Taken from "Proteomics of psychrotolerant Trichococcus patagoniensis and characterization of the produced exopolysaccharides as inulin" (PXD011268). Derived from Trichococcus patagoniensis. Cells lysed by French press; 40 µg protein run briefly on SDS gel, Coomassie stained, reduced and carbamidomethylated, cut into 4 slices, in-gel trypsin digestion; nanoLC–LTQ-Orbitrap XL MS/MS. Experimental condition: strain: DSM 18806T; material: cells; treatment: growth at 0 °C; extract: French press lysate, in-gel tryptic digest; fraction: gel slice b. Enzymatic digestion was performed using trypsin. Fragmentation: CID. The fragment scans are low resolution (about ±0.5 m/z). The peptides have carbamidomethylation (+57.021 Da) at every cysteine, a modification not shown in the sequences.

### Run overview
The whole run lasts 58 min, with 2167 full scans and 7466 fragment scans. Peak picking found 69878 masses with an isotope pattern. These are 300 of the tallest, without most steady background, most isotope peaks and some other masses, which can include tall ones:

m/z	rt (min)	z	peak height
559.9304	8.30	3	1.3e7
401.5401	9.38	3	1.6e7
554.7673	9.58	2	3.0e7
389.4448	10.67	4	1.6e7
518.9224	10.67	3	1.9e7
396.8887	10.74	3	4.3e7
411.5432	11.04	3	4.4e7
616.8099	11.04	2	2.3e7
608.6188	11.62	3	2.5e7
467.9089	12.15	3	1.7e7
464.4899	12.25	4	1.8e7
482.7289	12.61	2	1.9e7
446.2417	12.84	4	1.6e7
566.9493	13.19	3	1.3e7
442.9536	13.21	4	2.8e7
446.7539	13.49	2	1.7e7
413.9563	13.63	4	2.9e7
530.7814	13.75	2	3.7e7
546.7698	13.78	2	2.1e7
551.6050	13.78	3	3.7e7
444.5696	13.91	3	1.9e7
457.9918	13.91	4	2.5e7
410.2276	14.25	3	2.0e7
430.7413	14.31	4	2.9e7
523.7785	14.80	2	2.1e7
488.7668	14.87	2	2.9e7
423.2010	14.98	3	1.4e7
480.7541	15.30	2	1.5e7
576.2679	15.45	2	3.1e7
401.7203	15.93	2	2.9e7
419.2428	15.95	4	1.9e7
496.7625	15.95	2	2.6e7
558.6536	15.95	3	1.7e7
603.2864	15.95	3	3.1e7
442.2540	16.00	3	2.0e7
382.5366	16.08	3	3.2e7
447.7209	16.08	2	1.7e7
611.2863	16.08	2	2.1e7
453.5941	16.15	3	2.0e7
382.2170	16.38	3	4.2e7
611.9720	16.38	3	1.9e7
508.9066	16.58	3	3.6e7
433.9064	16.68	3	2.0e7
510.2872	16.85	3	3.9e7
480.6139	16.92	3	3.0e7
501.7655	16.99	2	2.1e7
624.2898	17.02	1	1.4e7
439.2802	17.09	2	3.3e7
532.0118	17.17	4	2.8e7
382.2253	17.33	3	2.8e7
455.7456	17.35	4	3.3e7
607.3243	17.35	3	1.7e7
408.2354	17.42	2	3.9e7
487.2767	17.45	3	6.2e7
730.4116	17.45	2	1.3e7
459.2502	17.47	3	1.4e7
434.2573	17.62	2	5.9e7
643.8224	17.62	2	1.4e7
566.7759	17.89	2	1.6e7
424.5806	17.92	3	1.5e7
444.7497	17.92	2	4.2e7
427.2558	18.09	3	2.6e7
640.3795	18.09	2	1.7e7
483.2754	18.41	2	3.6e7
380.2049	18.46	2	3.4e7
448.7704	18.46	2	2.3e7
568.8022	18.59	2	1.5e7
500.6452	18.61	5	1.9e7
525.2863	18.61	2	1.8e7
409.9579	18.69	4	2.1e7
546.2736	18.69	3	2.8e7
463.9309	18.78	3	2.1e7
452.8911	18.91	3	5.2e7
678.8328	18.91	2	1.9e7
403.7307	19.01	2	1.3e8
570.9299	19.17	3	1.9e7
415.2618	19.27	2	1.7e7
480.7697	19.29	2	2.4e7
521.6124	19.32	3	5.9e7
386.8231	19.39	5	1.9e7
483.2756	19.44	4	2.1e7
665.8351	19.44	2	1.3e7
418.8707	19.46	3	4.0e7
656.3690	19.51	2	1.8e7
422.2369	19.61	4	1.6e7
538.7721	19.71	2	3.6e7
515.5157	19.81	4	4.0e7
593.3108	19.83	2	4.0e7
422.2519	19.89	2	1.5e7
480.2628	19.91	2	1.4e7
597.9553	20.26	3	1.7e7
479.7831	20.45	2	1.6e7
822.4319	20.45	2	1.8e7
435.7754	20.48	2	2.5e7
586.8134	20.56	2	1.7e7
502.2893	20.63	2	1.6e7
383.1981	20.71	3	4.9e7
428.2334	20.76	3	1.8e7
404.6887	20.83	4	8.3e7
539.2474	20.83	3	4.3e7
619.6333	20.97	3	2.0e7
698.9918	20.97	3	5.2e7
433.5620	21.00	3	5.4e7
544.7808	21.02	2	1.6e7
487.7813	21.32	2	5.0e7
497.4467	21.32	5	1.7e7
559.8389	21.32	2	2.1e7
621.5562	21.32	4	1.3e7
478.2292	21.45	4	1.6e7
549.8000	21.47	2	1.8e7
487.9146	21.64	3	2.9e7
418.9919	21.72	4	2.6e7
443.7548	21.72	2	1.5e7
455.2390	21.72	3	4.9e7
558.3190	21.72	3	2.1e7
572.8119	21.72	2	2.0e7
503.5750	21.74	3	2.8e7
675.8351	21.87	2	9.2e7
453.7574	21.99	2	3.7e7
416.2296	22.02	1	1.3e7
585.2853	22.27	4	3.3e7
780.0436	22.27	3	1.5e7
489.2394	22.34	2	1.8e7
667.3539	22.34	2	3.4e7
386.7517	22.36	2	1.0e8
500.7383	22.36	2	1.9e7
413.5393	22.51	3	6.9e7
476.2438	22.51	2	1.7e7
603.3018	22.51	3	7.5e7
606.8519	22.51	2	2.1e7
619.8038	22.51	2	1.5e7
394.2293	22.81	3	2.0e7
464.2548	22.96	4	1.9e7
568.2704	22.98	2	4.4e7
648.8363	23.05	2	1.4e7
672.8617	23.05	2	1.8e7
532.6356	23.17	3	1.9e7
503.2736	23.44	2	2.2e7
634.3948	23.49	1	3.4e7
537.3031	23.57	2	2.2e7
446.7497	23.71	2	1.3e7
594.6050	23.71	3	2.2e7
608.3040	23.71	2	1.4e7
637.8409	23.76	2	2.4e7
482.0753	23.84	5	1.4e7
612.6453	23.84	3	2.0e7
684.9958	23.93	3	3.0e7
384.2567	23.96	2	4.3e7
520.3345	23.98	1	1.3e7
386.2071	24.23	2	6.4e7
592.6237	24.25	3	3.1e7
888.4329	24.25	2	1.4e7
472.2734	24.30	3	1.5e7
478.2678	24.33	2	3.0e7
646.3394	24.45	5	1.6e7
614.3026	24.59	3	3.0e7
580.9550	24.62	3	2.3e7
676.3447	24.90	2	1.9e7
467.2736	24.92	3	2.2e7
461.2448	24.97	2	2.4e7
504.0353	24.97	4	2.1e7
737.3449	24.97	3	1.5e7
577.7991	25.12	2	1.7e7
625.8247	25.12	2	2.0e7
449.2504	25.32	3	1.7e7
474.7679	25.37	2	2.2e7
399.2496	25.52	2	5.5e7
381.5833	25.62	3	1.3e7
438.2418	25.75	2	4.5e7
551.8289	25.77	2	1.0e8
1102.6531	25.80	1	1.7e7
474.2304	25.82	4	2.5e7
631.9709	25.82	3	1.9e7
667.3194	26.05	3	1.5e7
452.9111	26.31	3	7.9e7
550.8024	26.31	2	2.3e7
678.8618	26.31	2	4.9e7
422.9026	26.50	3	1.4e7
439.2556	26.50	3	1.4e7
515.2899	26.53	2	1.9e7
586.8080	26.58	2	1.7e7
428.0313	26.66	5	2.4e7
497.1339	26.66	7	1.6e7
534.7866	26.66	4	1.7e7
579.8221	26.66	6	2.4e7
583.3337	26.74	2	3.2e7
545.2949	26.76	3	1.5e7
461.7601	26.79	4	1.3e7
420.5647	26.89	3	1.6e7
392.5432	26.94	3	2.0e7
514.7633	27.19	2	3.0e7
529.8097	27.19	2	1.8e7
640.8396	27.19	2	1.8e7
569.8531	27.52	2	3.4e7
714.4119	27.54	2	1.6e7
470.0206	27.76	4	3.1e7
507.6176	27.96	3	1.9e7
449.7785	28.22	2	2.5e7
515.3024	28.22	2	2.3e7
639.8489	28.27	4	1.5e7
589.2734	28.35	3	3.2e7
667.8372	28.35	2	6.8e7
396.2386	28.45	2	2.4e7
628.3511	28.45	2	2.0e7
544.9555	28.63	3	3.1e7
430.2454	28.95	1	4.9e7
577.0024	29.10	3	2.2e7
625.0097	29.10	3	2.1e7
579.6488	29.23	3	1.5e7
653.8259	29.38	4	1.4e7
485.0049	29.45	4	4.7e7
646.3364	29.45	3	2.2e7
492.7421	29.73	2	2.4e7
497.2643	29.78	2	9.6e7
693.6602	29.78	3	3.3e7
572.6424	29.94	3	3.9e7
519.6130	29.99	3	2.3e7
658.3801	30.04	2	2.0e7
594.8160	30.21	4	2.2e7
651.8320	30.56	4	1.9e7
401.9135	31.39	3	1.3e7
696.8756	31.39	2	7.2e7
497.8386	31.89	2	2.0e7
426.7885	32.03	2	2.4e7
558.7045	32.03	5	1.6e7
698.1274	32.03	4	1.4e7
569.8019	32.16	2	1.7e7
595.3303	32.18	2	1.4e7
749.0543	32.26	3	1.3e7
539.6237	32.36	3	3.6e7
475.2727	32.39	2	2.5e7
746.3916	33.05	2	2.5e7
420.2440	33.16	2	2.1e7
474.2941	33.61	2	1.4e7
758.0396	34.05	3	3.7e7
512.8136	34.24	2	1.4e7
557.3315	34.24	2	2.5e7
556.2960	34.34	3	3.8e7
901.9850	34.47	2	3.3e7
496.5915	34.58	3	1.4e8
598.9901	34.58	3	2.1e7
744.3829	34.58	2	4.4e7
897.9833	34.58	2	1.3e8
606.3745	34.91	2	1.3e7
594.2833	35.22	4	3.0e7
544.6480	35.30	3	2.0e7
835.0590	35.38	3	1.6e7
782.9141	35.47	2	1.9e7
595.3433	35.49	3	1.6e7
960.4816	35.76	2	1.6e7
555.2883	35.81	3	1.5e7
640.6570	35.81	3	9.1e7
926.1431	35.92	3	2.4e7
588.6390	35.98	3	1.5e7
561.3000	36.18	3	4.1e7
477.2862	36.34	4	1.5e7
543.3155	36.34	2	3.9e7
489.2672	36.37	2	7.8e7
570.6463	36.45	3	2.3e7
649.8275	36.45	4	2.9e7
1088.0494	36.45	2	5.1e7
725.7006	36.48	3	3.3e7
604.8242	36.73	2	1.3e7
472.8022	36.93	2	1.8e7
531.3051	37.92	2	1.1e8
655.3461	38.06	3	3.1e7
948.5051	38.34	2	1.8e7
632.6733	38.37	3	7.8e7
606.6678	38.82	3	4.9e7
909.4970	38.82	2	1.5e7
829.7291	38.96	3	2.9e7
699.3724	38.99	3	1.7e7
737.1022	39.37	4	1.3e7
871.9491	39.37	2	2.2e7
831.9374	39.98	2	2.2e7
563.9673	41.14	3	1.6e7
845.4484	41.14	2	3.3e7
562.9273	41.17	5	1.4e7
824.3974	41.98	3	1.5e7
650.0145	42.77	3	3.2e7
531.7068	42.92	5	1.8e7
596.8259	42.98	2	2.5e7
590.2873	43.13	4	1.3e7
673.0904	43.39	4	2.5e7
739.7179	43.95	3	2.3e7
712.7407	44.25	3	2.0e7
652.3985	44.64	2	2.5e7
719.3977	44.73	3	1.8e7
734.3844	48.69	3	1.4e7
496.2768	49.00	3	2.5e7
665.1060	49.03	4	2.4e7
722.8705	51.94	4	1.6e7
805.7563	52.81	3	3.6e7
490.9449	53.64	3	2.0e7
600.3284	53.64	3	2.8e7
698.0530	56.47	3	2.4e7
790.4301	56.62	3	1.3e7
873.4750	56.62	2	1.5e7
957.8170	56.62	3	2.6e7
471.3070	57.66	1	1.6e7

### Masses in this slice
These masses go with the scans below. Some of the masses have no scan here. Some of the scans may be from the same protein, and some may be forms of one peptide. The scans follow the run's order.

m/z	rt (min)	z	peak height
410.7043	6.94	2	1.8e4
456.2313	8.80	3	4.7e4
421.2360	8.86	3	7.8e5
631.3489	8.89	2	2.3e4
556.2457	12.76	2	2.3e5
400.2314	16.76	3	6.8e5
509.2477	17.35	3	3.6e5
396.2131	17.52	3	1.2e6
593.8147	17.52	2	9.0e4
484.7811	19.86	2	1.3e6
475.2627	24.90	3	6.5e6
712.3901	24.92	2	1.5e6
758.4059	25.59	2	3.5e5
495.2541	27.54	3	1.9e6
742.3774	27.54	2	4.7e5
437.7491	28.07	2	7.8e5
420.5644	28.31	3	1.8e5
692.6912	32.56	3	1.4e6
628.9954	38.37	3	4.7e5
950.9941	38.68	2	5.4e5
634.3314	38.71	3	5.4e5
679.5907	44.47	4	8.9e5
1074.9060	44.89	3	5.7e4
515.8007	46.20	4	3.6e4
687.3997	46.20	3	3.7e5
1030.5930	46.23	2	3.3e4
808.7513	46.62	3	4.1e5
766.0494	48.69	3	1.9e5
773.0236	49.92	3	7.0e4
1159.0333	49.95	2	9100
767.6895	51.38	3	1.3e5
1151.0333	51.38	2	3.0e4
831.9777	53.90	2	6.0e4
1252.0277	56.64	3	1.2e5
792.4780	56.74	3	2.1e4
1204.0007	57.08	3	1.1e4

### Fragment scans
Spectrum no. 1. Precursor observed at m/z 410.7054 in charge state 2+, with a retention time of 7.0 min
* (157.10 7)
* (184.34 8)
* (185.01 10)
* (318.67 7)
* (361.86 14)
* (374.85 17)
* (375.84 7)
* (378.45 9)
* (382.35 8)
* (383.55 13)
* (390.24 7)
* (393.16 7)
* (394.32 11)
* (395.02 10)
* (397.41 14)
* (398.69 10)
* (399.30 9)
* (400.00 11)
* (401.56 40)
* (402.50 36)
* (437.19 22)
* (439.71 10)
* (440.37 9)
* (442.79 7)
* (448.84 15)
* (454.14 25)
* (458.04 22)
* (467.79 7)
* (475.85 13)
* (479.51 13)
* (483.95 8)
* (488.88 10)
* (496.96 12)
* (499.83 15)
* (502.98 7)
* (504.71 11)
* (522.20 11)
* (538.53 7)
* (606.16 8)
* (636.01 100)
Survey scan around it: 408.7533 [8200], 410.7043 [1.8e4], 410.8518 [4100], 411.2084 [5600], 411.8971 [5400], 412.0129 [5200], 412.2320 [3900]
Candidate: AINCGASK (very likely)
Source protein: Argininosuccinate synthase (argG, A0A2T5IMJ8)
Matched peaks: {"a2": 157.10, "b2": 185.01, "y6++": 318.67, "y4": 361.86, "parent-H2O++": 401.56, "y5": 522.20, "y6": 636.01}

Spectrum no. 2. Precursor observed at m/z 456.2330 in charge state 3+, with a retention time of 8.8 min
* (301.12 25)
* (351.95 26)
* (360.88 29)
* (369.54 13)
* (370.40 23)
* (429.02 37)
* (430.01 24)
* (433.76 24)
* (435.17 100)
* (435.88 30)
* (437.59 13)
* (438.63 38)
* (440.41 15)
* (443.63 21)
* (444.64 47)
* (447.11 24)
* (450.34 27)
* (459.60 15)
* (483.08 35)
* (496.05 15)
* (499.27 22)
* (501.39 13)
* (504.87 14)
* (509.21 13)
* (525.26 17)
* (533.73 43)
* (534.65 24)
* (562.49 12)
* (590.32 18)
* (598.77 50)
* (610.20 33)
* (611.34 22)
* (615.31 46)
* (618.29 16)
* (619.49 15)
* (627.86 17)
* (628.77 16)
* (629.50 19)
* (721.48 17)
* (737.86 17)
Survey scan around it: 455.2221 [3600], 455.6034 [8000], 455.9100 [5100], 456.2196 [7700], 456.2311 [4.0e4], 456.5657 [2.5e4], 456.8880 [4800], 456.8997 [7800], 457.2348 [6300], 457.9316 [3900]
Candidate: HYSIKQTTM[Oxidation]NK (near certain)
Source protein: Purine catabolism regulator (C8U37_11818, A0A2T5IEK6)
Matched peaks: {"b2": 301.12, "y7++": 433.76, "parent-H2O+++": 450.34, "b4": 501.39, "y4": 509.21, "y9++": 533.73, "y5": 610.20, "y10++": 615.31, "b5": 629.50}

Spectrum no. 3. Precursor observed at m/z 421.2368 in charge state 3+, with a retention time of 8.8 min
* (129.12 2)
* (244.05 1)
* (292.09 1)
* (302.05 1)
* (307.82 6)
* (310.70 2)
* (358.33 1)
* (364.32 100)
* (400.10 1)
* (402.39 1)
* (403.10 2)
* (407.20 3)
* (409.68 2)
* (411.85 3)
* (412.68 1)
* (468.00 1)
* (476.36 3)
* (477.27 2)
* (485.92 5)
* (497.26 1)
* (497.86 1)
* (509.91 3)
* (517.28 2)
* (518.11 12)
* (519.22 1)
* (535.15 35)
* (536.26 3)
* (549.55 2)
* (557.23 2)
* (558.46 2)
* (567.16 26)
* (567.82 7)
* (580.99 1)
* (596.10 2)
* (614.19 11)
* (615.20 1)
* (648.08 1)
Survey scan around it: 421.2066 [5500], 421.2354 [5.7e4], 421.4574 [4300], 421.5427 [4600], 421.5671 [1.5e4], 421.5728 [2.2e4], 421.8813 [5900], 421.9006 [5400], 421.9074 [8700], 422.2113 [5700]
Candidate: KYQDIGAKNPK (near certain)
Source protein: ATP-dependent zinc metalloprotease FtsH (ftsH, A0A2T5IJV2)
Matched peaks: {"y6++": 307.82, "y7++": 364.32, "y9++": 485.92, "b9++": 509.91, "b4-NH3": 518.11, "b4-NH3 isotope": 519.22, "b4": 535.15, "b4 isotope": 536.26, "y5": 557.23, "y10++": 567.16, "y6": 614.19, "y6 isotope": 615.20}

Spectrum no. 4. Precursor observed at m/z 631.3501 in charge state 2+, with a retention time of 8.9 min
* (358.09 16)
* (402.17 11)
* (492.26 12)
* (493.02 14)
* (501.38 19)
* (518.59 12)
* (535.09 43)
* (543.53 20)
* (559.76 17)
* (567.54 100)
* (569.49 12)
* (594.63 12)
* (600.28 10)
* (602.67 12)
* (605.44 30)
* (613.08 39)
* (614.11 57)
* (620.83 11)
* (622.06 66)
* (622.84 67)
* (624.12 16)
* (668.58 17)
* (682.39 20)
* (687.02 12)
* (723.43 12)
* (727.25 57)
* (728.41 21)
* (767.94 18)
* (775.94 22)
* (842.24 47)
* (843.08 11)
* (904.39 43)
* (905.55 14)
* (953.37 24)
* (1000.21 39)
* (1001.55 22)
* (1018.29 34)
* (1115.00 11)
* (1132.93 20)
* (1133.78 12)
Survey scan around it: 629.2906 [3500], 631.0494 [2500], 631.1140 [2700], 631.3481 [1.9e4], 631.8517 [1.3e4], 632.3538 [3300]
The same neutral mass as scan 3, at another charge and at about the same time. Recurring here: that scan's b4, y6 and y10++.
Candidate: KYQDIGAKNPK (near certain)
Source protein: ATP-dependent zinc metalloprotease FtsH (ftsH, A0A2T5IJV2)
Matched peaks: {"y3": 358.09, "b3-H2O": 402.17, "b4": 535.09, "y10++": 567.54, "y6": 614.11, "parent-H2O++": 622.06, "b6-H2O": 687.02, "y7": 727.25, "y7 isotope": 728.41, "y8": 842.24, "y8 isotope": 843.08, "b8": 904.39, "b8 isotope": 905.55, "y9-NH3": 953.37, "b9": 1018.29}

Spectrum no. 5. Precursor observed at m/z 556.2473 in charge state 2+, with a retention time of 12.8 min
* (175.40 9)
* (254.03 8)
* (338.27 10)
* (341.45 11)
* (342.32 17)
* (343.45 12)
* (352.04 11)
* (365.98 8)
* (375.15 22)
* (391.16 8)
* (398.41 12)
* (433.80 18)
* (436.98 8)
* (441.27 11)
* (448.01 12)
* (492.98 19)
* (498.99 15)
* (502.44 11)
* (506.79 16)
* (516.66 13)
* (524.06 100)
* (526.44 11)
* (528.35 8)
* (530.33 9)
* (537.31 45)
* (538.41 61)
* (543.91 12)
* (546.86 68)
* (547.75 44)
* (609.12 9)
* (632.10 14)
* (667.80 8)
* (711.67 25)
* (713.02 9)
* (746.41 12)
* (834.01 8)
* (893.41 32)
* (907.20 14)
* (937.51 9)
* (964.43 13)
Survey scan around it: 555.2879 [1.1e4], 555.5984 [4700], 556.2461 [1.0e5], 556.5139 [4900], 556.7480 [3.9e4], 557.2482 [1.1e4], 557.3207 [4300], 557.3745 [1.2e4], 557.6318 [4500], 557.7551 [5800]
Candidate: M[Oxidation]AFNEQEAR (near certain)
Source protein: Pyruvate carboxylase (C8U37_10548, A0A2T5IMW3)
Matched peaks: {"a3": 338.27, "b3": 365.98, "y3": 375.15, "parent-H2O++": 546.86, "b5": 609.12, "y6": 746.41, "y7": 893.41, "y8": 964.43}

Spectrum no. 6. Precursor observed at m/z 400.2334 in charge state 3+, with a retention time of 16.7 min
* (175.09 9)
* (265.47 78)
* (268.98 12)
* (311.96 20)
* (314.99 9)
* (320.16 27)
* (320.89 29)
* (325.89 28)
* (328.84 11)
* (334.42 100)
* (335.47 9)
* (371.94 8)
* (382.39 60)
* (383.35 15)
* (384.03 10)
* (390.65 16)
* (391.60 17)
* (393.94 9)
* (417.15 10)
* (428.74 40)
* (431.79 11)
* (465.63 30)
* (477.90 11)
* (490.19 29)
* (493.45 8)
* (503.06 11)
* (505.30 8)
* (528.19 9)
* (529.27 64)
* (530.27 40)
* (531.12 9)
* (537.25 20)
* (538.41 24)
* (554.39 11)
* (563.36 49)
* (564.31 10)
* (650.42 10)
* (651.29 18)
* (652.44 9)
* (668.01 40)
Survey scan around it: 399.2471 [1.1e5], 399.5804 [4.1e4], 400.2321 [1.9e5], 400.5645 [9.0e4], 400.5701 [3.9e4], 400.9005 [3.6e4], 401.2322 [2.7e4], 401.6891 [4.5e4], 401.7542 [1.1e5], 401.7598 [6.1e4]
Candidate: no peptide assigned

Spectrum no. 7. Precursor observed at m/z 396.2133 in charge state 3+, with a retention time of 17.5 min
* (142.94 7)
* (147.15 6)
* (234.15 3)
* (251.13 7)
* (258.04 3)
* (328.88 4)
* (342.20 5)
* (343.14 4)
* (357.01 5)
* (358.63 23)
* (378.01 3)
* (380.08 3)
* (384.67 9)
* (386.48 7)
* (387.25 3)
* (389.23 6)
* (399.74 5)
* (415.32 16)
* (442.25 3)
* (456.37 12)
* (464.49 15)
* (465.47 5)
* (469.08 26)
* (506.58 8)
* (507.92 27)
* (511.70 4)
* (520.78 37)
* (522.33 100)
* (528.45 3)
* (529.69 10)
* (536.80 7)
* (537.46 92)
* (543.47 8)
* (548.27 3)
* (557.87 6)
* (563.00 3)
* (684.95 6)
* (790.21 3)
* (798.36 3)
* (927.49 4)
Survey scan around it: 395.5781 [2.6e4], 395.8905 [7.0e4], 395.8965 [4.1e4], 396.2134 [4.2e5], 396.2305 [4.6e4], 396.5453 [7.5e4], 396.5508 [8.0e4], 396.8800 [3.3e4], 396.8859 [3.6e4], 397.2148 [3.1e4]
Candidate: IHRFEDLEK (near certain)
Source protein: ATP-binding cassette subfamily F protein uup (C8U37_1084, A0A2T5IKT8)
Matched peaks: {"y1": 147.15, "b2": 251.13, "y2-H2O": 258.04, "b5++": 342.20, "y8+++": 358.63, "b6++": 399.74, "b7++": 456.37, "y7++": 469.08, "b8++": 520.78, "y8++": 537.46, "b6": 798.36}

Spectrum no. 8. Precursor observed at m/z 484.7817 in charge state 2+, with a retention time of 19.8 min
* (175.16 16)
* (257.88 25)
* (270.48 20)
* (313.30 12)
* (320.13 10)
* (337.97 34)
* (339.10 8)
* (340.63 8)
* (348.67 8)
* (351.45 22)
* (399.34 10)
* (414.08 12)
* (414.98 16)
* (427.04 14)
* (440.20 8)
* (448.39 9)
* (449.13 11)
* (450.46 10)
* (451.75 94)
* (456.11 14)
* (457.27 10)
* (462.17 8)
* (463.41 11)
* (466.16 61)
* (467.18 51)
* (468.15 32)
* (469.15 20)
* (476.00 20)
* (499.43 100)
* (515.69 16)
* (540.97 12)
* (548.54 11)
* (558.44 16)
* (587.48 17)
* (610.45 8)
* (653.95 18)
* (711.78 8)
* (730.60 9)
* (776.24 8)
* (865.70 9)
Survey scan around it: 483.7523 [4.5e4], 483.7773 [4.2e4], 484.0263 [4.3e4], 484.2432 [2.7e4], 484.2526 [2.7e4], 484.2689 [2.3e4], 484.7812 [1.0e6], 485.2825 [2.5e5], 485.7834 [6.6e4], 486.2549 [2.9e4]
Candidate: EQVLPGAVR (very likely)
Source protein: Transketolase (C8U37_12017, A0A2T5ID67)
Matched peaks: {"y1": 175.16, "parent-H2O++": 476.00, "y5": 499.43}

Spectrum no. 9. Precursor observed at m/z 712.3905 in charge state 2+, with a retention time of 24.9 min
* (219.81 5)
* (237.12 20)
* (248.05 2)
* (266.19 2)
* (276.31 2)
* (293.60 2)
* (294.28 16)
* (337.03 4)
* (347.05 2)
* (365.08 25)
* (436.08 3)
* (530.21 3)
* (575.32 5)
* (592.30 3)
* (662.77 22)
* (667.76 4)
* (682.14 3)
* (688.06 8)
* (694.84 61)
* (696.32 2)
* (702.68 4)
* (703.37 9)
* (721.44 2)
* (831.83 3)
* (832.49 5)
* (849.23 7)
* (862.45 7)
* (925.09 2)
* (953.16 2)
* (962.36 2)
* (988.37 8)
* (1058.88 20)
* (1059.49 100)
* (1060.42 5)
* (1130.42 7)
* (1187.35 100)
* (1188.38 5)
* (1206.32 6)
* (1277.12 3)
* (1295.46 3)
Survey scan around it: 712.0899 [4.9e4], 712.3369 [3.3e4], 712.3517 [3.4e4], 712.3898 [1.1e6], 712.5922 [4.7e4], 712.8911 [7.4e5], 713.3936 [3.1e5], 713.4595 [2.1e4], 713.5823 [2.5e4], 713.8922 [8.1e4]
Candidate: VHGAPLGAEGVAFAK (near certain)
Source protein: Transketolase (C8U37_12017, A0A2T5ID67)
Matched peaks: {"b2": 237.12, "a3": 266.19, "b3": 294.28, "a4": 337.03, "y3 or b4": 365.08, "y4": 436.08, "y6": 592.30, "y14++": 662.77, "y7": 721.44, "y9": 849.23, "y10": 962.36, "b11": 988.37, "y11": 1059.49, "y11 isotope": 1060.42, "y12": 1130.42, "y13": 1187.35}

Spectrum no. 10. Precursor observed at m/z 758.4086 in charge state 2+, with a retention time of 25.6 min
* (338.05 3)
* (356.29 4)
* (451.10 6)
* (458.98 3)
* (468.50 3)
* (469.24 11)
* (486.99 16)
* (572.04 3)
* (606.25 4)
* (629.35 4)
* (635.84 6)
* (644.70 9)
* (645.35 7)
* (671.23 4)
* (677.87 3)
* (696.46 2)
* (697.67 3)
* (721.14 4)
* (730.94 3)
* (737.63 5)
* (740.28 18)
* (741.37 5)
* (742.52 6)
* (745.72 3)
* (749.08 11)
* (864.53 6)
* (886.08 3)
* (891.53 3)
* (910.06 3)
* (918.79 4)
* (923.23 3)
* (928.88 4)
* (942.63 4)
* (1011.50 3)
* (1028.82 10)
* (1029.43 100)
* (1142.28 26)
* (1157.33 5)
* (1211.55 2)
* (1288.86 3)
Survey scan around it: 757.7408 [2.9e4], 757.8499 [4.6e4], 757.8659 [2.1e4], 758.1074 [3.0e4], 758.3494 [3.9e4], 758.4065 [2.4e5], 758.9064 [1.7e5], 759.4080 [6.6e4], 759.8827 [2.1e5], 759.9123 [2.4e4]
Candidate: SSAGALPLNVETQTK (very likely)
Source protein: L-cystine uptake protein TcyP (C8U37_104119, A0A2T5INS3)
Matched peaks: {"b6-H2O": 469.24, "b6": 486.99, "y5": 606.25, "y12++": 635.84, "y13++": 671.23, "parent-H2O++": 749.08, "y9": 1029.43, "y10": 1142.28}

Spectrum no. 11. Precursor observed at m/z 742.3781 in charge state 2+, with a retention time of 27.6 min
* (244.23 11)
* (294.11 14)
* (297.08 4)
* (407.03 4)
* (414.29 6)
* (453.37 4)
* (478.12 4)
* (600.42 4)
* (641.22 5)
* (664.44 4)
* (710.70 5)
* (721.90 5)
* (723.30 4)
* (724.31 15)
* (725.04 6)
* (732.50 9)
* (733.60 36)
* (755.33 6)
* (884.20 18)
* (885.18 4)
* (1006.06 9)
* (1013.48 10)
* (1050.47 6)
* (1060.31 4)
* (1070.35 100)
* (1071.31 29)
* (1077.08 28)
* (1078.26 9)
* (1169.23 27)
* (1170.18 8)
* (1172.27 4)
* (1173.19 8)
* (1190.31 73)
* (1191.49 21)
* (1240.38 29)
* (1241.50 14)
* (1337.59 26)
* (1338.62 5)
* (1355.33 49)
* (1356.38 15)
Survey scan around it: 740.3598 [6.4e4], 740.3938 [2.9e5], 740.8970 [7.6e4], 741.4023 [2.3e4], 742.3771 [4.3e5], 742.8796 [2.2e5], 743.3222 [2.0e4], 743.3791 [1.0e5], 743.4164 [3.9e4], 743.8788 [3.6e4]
Candidate: KDAVGEENYAIFK (near certain)
Source protein: Lysine--tRNA ligase (lysS, A0A2T5IPC8)
Matched peaks: {"y2": 294.11, "b3-H2O": 297.08, "y3": 407.03, "y4": 478.12, "y5": 641.22, "parent-H2O++": 733.60, "y6": 755.33, "y7": 884.20, "y7 isotope": 885.18, "b9": 1006.06, "y8": 1013.48, "b10-NH3": 1060.31, "y9": 1070.35, "y9 isotope": 1071.31, "b10": 1077.08, "b10 isotope": 1078.26, "y10": 1169.23, "y10 isotope": 1170.18, "b11-H2O": 1172.27, "b11-NH3": 1173.19, "b11": 1190.31, "b11 isotope": 1191.49, "y11": 1240.38, "y11 isotope": 1241.50, "b12": 1337.59, "b12 isotope": 1338.62, "y12": 1355.33, "y12 isotope": 1356.38}

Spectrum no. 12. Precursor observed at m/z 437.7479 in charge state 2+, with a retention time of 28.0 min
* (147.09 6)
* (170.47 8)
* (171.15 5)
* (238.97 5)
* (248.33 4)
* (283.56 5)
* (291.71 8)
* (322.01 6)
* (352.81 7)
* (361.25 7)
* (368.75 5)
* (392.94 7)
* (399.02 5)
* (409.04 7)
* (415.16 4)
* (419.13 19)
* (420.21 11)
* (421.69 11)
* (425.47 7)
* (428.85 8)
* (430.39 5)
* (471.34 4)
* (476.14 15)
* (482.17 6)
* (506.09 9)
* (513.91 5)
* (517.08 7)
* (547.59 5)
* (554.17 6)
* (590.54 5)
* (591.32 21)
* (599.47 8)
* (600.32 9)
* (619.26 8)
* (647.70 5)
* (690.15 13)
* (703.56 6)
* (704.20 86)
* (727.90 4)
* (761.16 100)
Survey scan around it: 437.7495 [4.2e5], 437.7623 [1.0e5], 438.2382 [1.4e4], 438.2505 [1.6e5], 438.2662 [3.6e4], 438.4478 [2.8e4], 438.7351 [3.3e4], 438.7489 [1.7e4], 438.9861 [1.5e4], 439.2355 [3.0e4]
Candidate: LGLDDITK (near certain)
Source protein: ATP-binding cassette subfamily F protein uup (C8U37_1084, A0A2T5IKT8)
Matched peaks: {"y1": 147.09, "b2": 171.15, "y6++": 352.81, "y3": 361.25, "b4": 399.02, "parent-H2O++": 428.85, "y4": 476.14, "y5": 591.32, "y6": 704.20, "y7": 761.16}

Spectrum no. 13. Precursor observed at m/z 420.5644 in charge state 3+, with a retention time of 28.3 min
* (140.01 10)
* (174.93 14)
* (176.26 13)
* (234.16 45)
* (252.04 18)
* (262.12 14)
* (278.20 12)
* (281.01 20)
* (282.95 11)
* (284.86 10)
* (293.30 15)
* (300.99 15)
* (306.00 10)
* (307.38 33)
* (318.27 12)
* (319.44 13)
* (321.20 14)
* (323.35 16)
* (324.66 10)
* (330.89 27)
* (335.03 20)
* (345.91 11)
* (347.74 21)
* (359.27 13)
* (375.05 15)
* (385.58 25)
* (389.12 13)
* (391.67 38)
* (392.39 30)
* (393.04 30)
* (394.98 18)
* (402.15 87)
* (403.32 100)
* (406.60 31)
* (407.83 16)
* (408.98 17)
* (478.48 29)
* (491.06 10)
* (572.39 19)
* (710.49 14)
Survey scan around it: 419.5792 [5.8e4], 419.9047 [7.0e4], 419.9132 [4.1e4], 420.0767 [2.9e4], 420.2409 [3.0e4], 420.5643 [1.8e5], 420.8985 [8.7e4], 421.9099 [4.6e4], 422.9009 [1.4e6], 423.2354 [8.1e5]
Candidate: not identified

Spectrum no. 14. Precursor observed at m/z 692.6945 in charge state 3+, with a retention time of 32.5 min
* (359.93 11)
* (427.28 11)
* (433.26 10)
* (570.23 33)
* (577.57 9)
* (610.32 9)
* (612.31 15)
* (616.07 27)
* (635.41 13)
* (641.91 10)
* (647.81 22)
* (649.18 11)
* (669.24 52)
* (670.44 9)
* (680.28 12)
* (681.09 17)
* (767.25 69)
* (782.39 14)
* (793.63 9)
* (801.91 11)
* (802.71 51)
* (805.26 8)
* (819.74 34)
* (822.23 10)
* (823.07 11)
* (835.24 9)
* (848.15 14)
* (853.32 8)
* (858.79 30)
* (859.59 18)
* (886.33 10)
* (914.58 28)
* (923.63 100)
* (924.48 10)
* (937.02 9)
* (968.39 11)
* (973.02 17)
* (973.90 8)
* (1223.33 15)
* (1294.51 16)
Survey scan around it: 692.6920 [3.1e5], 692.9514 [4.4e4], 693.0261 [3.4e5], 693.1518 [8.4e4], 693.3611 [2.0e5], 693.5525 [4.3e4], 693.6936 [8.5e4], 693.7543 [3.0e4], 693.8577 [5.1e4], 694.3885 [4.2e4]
Candidate: MVEIAHLENADAIVHGATGK (near certain)
Source protein: Argininosuccinate synthase (argG, A0A2T5IMJ8)
Matched peaks: {"b3": 359.93, "y9++": 427.28, "y5": 433.26, "y6": 570.23, "y12++": 577.57, "b11++": 612.31, "y18+++": 616.07, "y13++": 641.91, "b12++": 647.81, "y19+++": 649.18, "y7": 669.24, "b6": 681.09, "y15++": 767.25, "y8": 782.39, "y16++": 802.71, "b15++": 822.23, "y9": 853.32, "y17++": 858.79, "b17++": 886.33, "y18-H2O++": 914.58, "y18++": 923.63, "b18++": 937.02, "y10": 968.39, "y19++": 973.02, "b11": 1223.33, "b12": 1294.51}

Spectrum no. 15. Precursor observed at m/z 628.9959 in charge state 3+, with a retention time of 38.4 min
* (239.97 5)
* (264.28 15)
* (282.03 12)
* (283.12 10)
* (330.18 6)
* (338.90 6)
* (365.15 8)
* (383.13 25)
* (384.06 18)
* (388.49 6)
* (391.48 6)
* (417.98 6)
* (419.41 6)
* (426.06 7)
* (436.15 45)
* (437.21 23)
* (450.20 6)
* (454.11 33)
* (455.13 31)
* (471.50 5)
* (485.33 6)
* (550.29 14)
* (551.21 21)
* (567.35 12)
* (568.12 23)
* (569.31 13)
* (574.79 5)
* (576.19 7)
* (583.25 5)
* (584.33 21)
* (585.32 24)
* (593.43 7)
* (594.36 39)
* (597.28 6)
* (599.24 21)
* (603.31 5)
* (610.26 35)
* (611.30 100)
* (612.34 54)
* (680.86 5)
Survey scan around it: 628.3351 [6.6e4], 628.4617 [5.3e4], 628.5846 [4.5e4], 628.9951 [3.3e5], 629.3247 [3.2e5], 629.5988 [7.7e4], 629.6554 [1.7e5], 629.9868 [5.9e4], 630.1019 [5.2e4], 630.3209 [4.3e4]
Candidate: no reliable match

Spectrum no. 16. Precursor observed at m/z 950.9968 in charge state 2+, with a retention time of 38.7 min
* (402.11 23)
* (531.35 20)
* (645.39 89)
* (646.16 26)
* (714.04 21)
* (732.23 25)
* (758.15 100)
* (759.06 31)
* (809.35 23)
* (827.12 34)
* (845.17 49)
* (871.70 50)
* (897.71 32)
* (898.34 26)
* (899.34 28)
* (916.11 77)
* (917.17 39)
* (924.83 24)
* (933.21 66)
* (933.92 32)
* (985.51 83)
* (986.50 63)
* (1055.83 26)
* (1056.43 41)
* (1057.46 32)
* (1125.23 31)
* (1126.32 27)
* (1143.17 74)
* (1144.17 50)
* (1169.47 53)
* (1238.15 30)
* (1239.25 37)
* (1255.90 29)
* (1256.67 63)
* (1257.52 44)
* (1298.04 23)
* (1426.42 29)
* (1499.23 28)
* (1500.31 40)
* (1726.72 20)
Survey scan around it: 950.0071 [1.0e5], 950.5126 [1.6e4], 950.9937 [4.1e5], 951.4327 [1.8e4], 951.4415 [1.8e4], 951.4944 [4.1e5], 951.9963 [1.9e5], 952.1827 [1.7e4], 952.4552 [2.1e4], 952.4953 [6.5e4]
Candidate: ATSGASGAELANIINEGGLR (near certain)
Source protein: ATP-dependent zinc metalloprotease FtsH (ftsH, A0A2T5IJV2)
Matched peaks: {"y4": 402.11, "y5": 531.35, "y6": 645.39, "b9-H2O or y14++": 714.04, "b9": 732.23, "y7": 758.15, "y7 isotope": 759.06, "b10": 845.17, "b11-H2O": 898.34, "b11": 916.11, "b11 isotope": 917.17, "y9": 985.51, "y9 isotope": 986.50, "y10": 1056.43, "y10 isotope": 1057.46, "b13": 1143.17, "b13 isotope": 1144.17, "y11": 1169.47, "b14": 1256.67, "b14 isotope": 1257.52, "y14": 1426.42, "b19": 1726.72}

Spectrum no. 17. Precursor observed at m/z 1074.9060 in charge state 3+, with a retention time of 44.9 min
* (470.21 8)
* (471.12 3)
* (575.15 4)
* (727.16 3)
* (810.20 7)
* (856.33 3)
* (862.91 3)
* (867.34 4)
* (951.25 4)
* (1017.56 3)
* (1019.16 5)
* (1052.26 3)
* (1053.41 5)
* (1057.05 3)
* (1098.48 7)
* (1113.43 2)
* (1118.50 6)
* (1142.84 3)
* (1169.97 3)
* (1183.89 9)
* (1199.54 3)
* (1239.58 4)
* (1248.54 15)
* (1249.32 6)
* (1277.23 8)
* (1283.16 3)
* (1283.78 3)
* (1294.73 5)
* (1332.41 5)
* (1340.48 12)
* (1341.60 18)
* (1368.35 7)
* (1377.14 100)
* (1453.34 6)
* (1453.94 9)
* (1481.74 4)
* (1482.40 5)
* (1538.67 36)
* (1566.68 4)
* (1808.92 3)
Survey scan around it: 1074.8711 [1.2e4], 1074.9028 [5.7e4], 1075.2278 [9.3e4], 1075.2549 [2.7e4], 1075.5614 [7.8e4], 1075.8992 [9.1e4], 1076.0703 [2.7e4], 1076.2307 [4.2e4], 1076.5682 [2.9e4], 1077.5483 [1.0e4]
Candidate: VGYLAQEPQLNKESTVFEAVYEGEAPIIK (very likely)
Source protein: ATP-binding cassette subfamily F protein uup (C8U37_1084, A0A2T5IKT8)
Matched peaks: {"y4": 470.21, "y4 isotope": 471.12, "y8": 856.33, "b18++": 1017.56, "y10": 1118.50, "b21++": 1183.89, "b22-H2O++": 1239.58, "b22++": 1248.54, "b23++": 1277.23, "b12 or b24++": 1341.60, "b25++": 1377.14, "b27++": 1482.40, "b28++": 1538.67}

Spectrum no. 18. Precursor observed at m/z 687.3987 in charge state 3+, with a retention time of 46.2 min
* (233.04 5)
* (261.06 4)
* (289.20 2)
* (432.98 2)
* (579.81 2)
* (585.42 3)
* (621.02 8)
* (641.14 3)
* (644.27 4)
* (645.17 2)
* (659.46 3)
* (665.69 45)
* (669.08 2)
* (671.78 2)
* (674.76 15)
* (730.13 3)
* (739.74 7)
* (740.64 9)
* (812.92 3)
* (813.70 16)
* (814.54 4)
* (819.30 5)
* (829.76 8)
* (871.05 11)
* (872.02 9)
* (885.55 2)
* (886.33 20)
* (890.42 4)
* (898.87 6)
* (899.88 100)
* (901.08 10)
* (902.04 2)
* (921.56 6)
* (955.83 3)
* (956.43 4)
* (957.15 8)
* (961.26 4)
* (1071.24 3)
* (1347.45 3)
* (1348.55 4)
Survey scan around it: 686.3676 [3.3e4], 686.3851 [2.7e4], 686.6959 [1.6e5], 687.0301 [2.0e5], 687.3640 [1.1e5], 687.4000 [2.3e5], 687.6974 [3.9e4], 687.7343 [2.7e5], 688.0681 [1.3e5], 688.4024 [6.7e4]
Candidate: ALISVSDKTGVVAFAQALAAK (very likely)
Source protein: Bifunctional purine biosynthesis protein PurH (purH, A0A2T5III6)
Matched peaks: {"y3": 289.20, "b13++": 621.02, "y8": 819.30, "b18++": 886.33, "y9": 890.42, "b20++": 957.15}

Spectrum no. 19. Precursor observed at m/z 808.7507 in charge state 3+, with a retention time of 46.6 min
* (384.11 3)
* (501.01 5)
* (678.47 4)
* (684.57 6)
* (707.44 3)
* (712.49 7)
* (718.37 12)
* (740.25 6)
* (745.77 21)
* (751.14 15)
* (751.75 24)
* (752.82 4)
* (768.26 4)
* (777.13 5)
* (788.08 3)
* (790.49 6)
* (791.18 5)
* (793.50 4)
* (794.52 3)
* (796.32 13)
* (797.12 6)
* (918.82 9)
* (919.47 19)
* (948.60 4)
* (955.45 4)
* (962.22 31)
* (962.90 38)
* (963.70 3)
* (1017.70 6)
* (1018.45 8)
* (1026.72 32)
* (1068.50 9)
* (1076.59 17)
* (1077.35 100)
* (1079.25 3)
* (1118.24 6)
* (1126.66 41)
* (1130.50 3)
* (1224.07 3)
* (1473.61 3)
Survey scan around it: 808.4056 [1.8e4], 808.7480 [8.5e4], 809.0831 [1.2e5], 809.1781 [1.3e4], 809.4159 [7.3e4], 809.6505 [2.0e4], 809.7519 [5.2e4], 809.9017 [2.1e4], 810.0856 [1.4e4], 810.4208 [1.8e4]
Candidate: TAVTQSDLEESVETVIAGYQRK (very likely)
Source protein: ATP-dependent zinc metalloprotease FtsH (ftsH, A0A2T5IJV2)
Matched peaks: {"y19+++": 718.37, "y13++": 740.25, "y20+++": 751.75, "y14-H2O++ or y14-NH3++": 796.32, "y16++": 919.47, "y17++": 962.90, "y18++": 1026.72, "y19-NH3++ or y19-H2O++": 1068.50, "y19++": 1077.35, "y20++": 1126.66, "b14-NH3": 1473.61}

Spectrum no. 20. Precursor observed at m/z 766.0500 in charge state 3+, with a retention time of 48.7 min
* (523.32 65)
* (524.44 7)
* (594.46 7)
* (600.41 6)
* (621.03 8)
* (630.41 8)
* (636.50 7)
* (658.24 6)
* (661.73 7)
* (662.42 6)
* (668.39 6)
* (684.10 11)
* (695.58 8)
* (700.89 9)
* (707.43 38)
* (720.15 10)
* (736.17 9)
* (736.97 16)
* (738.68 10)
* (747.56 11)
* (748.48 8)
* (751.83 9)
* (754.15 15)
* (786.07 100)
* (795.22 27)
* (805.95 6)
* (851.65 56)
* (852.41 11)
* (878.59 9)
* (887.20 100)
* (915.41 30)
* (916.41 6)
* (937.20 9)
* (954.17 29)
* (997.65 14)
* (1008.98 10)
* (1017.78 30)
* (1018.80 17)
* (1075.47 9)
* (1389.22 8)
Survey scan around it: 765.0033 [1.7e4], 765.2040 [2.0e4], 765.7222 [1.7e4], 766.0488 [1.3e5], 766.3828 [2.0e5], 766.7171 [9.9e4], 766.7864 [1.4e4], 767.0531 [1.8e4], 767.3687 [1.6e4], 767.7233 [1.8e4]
Candidate: TAVTQSDLEESVETVIAGYQR (toss-up)
Source protein: ATP-dependent zinc metalloprotease FtsH (ftsH, A0A2T5IJV2), if the peptide is right
Matched peaks: {"y4": 523.32, "y4 isotope": 524.44, "y5": 594.46, "b13++": 695.58, "y6": 707.43, "b14-H2O++": 736.97, "b15++": 795.22, "b16++": 851.65, "b17-H2O++": 878.59, "b17++": 887.20, "b19++": 997.65}

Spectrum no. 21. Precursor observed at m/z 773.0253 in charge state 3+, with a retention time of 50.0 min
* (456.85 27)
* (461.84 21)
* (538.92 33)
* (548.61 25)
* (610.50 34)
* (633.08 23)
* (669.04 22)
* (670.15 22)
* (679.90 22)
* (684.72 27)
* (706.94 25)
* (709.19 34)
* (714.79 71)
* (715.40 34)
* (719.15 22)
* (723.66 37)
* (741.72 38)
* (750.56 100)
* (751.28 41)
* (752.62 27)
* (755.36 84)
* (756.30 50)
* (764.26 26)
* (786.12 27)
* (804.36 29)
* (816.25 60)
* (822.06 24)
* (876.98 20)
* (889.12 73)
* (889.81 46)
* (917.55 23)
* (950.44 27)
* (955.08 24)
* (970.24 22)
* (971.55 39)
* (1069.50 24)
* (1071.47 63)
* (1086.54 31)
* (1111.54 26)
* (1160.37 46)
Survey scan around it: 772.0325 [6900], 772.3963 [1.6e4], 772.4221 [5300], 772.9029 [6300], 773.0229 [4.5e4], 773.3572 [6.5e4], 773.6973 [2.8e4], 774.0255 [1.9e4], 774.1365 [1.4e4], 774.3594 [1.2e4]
Candidate: M[Oxidation]VEEGQQAEAAWTALFNDYK (very likely)
Source protein: Transketolase (C8U37_12017, A0A2T5ID67)
Matched peaks: {"y4": 538.92, "y12++": 714.79, "y13++": 750.56, "b15++": 816.25, "b8": 889.12, "b16++": 889.81, "y17++ or y8": 971.55, "b11": 1160.37}

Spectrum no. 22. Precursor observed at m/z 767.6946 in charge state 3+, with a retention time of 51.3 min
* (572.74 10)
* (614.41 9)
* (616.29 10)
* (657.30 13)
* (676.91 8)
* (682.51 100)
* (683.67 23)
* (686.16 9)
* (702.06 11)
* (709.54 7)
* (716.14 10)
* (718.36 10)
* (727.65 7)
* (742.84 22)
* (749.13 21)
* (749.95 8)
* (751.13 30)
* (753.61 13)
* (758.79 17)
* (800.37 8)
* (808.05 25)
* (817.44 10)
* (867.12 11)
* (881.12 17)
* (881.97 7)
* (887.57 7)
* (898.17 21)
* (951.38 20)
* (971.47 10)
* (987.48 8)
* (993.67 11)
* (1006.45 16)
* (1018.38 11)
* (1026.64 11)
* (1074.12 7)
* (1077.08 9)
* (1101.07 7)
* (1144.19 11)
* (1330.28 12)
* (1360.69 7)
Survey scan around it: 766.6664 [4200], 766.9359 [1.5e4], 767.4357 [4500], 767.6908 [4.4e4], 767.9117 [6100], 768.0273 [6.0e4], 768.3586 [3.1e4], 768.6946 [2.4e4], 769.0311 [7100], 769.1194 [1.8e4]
Candidate: MVEEGQQAEAAWTALFNDYK (very likely)
Source protein: Transketolase (C8U37_12017, A0A2T5ID67)
Matched peaks: {"b11++": 572.74, "y10++": 614.41, "y5": 686.16, "b13++": 716.14, "b14-H2O++": 742.84, "b15++": 808.05, "y17++ or y8": 971.47, "b18-H2O++": 987.48, "b11": 1144.19, "b12": 1330.28}

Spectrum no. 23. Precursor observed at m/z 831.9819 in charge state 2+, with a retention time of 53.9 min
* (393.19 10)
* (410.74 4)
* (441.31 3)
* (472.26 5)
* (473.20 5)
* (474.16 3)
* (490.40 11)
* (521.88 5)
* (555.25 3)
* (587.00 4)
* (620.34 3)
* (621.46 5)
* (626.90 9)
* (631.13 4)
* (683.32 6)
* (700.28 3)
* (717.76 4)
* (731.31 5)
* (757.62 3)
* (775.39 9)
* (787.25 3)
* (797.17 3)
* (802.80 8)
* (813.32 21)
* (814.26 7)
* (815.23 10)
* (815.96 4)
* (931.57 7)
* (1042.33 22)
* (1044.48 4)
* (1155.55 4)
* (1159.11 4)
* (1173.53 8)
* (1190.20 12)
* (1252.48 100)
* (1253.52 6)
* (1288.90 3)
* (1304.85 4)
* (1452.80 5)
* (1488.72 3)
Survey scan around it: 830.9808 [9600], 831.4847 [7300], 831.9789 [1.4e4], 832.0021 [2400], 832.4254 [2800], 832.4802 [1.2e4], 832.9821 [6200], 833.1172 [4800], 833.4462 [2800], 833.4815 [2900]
Candidate: IPSIPLPNLLDSLDR (near certain)
Source protein: Galactose-1-phosphate uridylyltransferase (galT, A0A2T5I996)
Matched peaks: {"b4-H2O": 393.19, "y4-H2O": 472.26, "y4 or b5-H2O": 490.40, "y9++": 521.88, "b6": 621.46, "y11++": 626.90, "y12++": 683.32, "y14++": 775.39, "y7-H2O": 813.32, "y7-H2O isotope": 814.26, "b8-NH3": 815.23, "y9": 1042.33, "b11": 1173.53, "y11": 1252.48, "y11 isotope": 1253.52, "y13": 1452.80, "b14": 1488.72}

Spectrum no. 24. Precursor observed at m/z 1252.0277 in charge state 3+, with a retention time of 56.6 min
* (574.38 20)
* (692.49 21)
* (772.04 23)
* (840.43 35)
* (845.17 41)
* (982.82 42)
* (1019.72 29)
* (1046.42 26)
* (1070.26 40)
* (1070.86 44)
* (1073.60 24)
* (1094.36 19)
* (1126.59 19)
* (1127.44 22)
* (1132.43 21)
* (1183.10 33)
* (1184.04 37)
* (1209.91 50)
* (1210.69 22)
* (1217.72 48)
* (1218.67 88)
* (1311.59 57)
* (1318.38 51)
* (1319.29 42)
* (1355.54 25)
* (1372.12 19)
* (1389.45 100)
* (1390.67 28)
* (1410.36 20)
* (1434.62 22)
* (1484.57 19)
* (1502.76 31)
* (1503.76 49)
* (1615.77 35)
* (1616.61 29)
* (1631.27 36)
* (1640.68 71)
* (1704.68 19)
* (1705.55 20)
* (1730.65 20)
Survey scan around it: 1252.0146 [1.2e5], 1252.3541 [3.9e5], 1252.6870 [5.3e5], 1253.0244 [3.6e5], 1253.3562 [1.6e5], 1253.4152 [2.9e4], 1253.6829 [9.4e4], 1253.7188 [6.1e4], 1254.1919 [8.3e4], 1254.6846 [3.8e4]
Candidate: EGVKKGAYVLSPQQGETPVGILIATGSEVSLAVEAQK (very likely)
Source protein: Transketolase (C8U37_12017, A0A2T5ID67)
Matched peaks: {"y5": 574.38, "b15++": 772.04, "y8": 845.17, "b21++": 1070.26, "y10": 1073.60, "b22++": 1126.59, "b11": 1132.43, "b23++": 1183.10, "y12": 1217.72, "b24++": 1218.67, "y26++": 1311.59, "y13": 1318.38, "y13 isotope": 1319.29, "y27++": 1355.54, "y14": 1389.45, "y15-H2O": 1484.57, "y15": 1502.76, "y16": 1615.77, "y16 isotope": 1616.61, "b33-H2O++": 1631.27, "b33++": 1640.68, "b34++": 1704.68}

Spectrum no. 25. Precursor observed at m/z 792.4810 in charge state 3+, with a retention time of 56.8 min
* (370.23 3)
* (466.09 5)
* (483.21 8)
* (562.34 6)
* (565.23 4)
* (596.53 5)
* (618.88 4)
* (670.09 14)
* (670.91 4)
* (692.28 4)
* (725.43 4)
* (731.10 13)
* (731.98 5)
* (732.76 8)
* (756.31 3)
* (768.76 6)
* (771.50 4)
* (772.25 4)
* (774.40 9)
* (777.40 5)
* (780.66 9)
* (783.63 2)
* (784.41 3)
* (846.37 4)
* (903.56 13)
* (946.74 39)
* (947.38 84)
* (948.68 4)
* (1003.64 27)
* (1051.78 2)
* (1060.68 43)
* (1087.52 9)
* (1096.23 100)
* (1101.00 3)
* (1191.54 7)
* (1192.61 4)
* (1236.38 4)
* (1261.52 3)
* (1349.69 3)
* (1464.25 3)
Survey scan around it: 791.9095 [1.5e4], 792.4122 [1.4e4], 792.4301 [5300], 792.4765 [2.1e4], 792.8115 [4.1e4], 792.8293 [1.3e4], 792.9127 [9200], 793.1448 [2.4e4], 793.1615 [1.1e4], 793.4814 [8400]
Candidate: ALANISDDILLLSPVILEPIKK (very likely)
Source protein: Uncharacterized protein (UPF0371 family) (C8U37_1271, A0A2T5I9Z1)
Matched peaks: {"b4": 370.23, "b5": 483.21, "y11++": 618.88, "y20+++": 731.10, "y15++": 846.37, "y16++": 903.56, "y17++": 947.38, "y18++": 1003.64, "y19++": 1060.68, "y20-H2O++ or y20-NH3++": 1087.52, "y20++": 1096.23, "y12": 1349.69}

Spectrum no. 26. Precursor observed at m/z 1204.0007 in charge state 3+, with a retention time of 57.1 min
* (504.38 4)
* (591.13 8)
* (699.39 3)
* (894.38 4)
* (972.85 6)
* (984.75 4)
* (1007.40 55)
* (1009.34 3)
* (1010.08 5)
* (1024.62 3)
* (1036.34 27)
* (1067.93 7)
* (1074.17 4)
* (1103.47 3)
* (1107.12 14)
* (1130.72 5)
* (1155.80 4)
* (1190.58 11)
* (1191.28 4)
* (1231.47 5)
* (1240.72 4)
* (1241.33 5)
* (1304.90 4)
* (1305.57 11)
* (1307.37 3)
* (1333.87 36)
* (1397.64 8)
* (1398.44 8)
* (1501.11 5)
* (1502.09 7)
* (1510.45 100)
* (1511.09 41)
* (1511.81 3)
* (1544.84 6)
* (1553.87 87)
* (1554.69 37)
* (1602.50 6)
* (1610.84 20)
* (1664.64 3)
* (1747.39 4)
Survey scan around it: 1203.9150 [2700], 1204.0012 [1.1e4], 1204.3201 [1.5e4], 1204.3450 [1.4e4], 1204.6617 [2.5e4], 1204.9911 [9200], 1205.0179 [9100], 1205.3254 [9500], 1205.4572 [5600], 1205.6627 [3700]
Candidate: GAYVLSPQQGETPVGILIATGSEVSLAVEAQKQLR (very likely)
Source protein: Transketolase (C8U37_12017, A0A2T5ID67)
Matched peaks: {"b5": 504.38, "b6": 591.13, "y17++": 894.38, "y19++ or y29+++": 1007.40, "y9-H2O": 1024.62, "y30+++": 1036.34, "y31+++": 1074.17, "y32+++": 1107.12, "y23++": 1190.58, "b12": 1231.47, "y24++": 1240.72, "y25++": 1305.57, "y26++": 1333.87, "y27++": 1397.64, "y29++": 1510.45, "y30-H2O++": 1544.84, "y30++": 1553.87, "y31++": 1610.84}

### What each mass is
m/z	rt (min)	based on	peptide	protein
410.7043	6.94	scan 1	AINCGASK	argG
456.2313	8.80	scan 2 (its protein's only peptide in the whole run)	HYSIKQTTM[Oxidation]NK	Purine catabolism regulator (A0A2T5IEK6) (rests on one peptide)
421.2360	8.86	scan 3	KYQDIGAKNPK	ftsH
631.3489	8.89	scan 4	KYQDIGAKNPK	ftsH
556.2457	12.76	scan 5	M[Oxidation]AFNEQEAR	Pyruvate carboxylase (A0A2T5IMW3)
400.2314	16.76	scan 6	unassigned	-
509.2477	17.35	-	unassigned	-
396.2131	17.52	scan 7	IHRFEDLEK	ATP-binding cassette subfamily F protein uup (A0A2T5IKT8)
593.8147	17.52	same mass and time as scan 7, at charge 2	IHRFEDLEK	ATP-binding cassette subfamily F protein uup (A0A2T5IKT8)
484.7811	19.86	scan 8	EQVLPGAVR	Transketolase (A0A2T5ID67)
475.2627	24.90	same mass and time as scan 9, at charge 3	VHGAPLGAEGVAFAK	Transketolase (A0A2T5ID67)
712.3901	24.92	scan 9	VHGAPLGAEGVAFAK	Transketolase (A0A2T5ID67)
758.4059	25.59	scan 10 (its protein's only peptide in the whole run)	SSAGALPLNVETQTK	L-cystine uptake protein TcyP (A0A2T5INS3) (rests on one peptide)
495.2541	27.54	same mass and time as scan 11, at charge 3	KDAVGEENYAIFK	lysS
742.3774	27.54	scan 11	KDAVGEENYAIFK	lysS
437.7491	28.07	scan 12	LGLDDITK	ATP-binding cassette subfamily F protein uup (A0A2T5IKT8)
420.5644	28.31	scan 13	unassigned	-
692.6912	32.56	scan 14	MVEIAHLENADAIVHGATGK	argG
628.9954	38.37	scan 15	unassigned	-
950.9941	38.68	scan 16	ATSGASGAELANIINEGGLR	ftsH
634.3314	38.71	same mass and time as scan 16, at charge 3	ATSGASGAELANIINEGGLR	ftsH
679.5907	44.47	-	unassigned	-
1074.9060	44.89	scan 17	VGYLAQEPQLNKESTVFEAVYEGEAPIIK	ATP-binding cassette subfamily F protein uup (A0A2T5IKT8)
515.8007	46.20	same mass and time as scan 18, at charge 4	ALISVSDKTGVVAFAQALAAK	purH
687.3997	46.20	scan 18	ALISVSDKTGVVAFAQALAAK	purH
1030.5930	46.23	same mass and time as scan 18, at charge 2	ALISVSDKTGVVAFAQALAAK	purH
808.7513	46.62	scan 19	TAVTQSDLEESVETVIAGYQRK	ftsH
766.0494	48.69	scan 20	TAVTQSDLEESVETVIAGYQR (uncertain)	ftsH, if the peptide is right
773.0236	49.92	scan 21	M[Oxidation]VEEGQQAEAAWTALFNDYK	Transketolase (A0A2T5ID67)
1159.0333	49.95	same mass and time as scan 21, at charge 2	M[Oxidation]VEEGQQAEAAWTALFNDYK	Transketolase (A0A2T5ID67)
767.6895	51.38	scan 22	MVEEGQQAEAAWTALFNDYK	Transketolase (A0A2T5ID67)
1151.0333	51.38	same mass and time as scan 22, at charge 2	MVEEGQQAEAAWTALFNDYK	Transketolase (A0A2T5ID67)
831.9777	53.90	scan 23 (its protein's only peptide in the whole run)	IPSIPLPNLLDSLDR	galT (rests on one peptide)
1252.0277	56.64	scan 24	EGVKKGAYVLSPQQGETPVGILIATGSEVSLAVEAQK	Transketolase (A0A2T5ID67)
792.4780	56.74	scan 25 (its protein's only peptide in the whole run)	ALANISDDILLLSPVILEPIKK	Uncharacterized protein (UPF0371 family) (A0A2T5I9Z1) (rests on one peptide)
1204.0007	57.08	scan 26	GAYVLSPQQGETPVGILIATGSEVSLAVEAQKQLR	Transketolase (A0A2T5ID67)

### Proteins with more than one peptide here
- Scans 1 and 14: 2 peptides of Argininosuccinate synthase (argG, A0A2T5IMJ8). These scans cover residues 56-63 and 107-126 of its 419 residues.
- Scans 3, 4, 16 and 19: 3 peptides of ATP-dependent zinc metalloprotease FtsH (ftsH, A0A2T5IJV2). These scans cover residues 209-219, 386-405 and 412-433 of its 625 residues. Scan 20 may belong here too.
- Scans 7, 12 and 17: 3 peptides of ATP-binding cassette subfamily F protein uup (C8U37_1084, A0A2T5IKT8). These scans cover residues 68-96, 147-154 and 287-295 of its 631 residues.
- Scans 8, 9, 21, 22, 24 and 26: 5 peptides of Transketolase (C8U37_12017, A0A2T5ID67). These scans cover residues 261-275, 299-318, 535-574 and 600-608 of its 667 residues.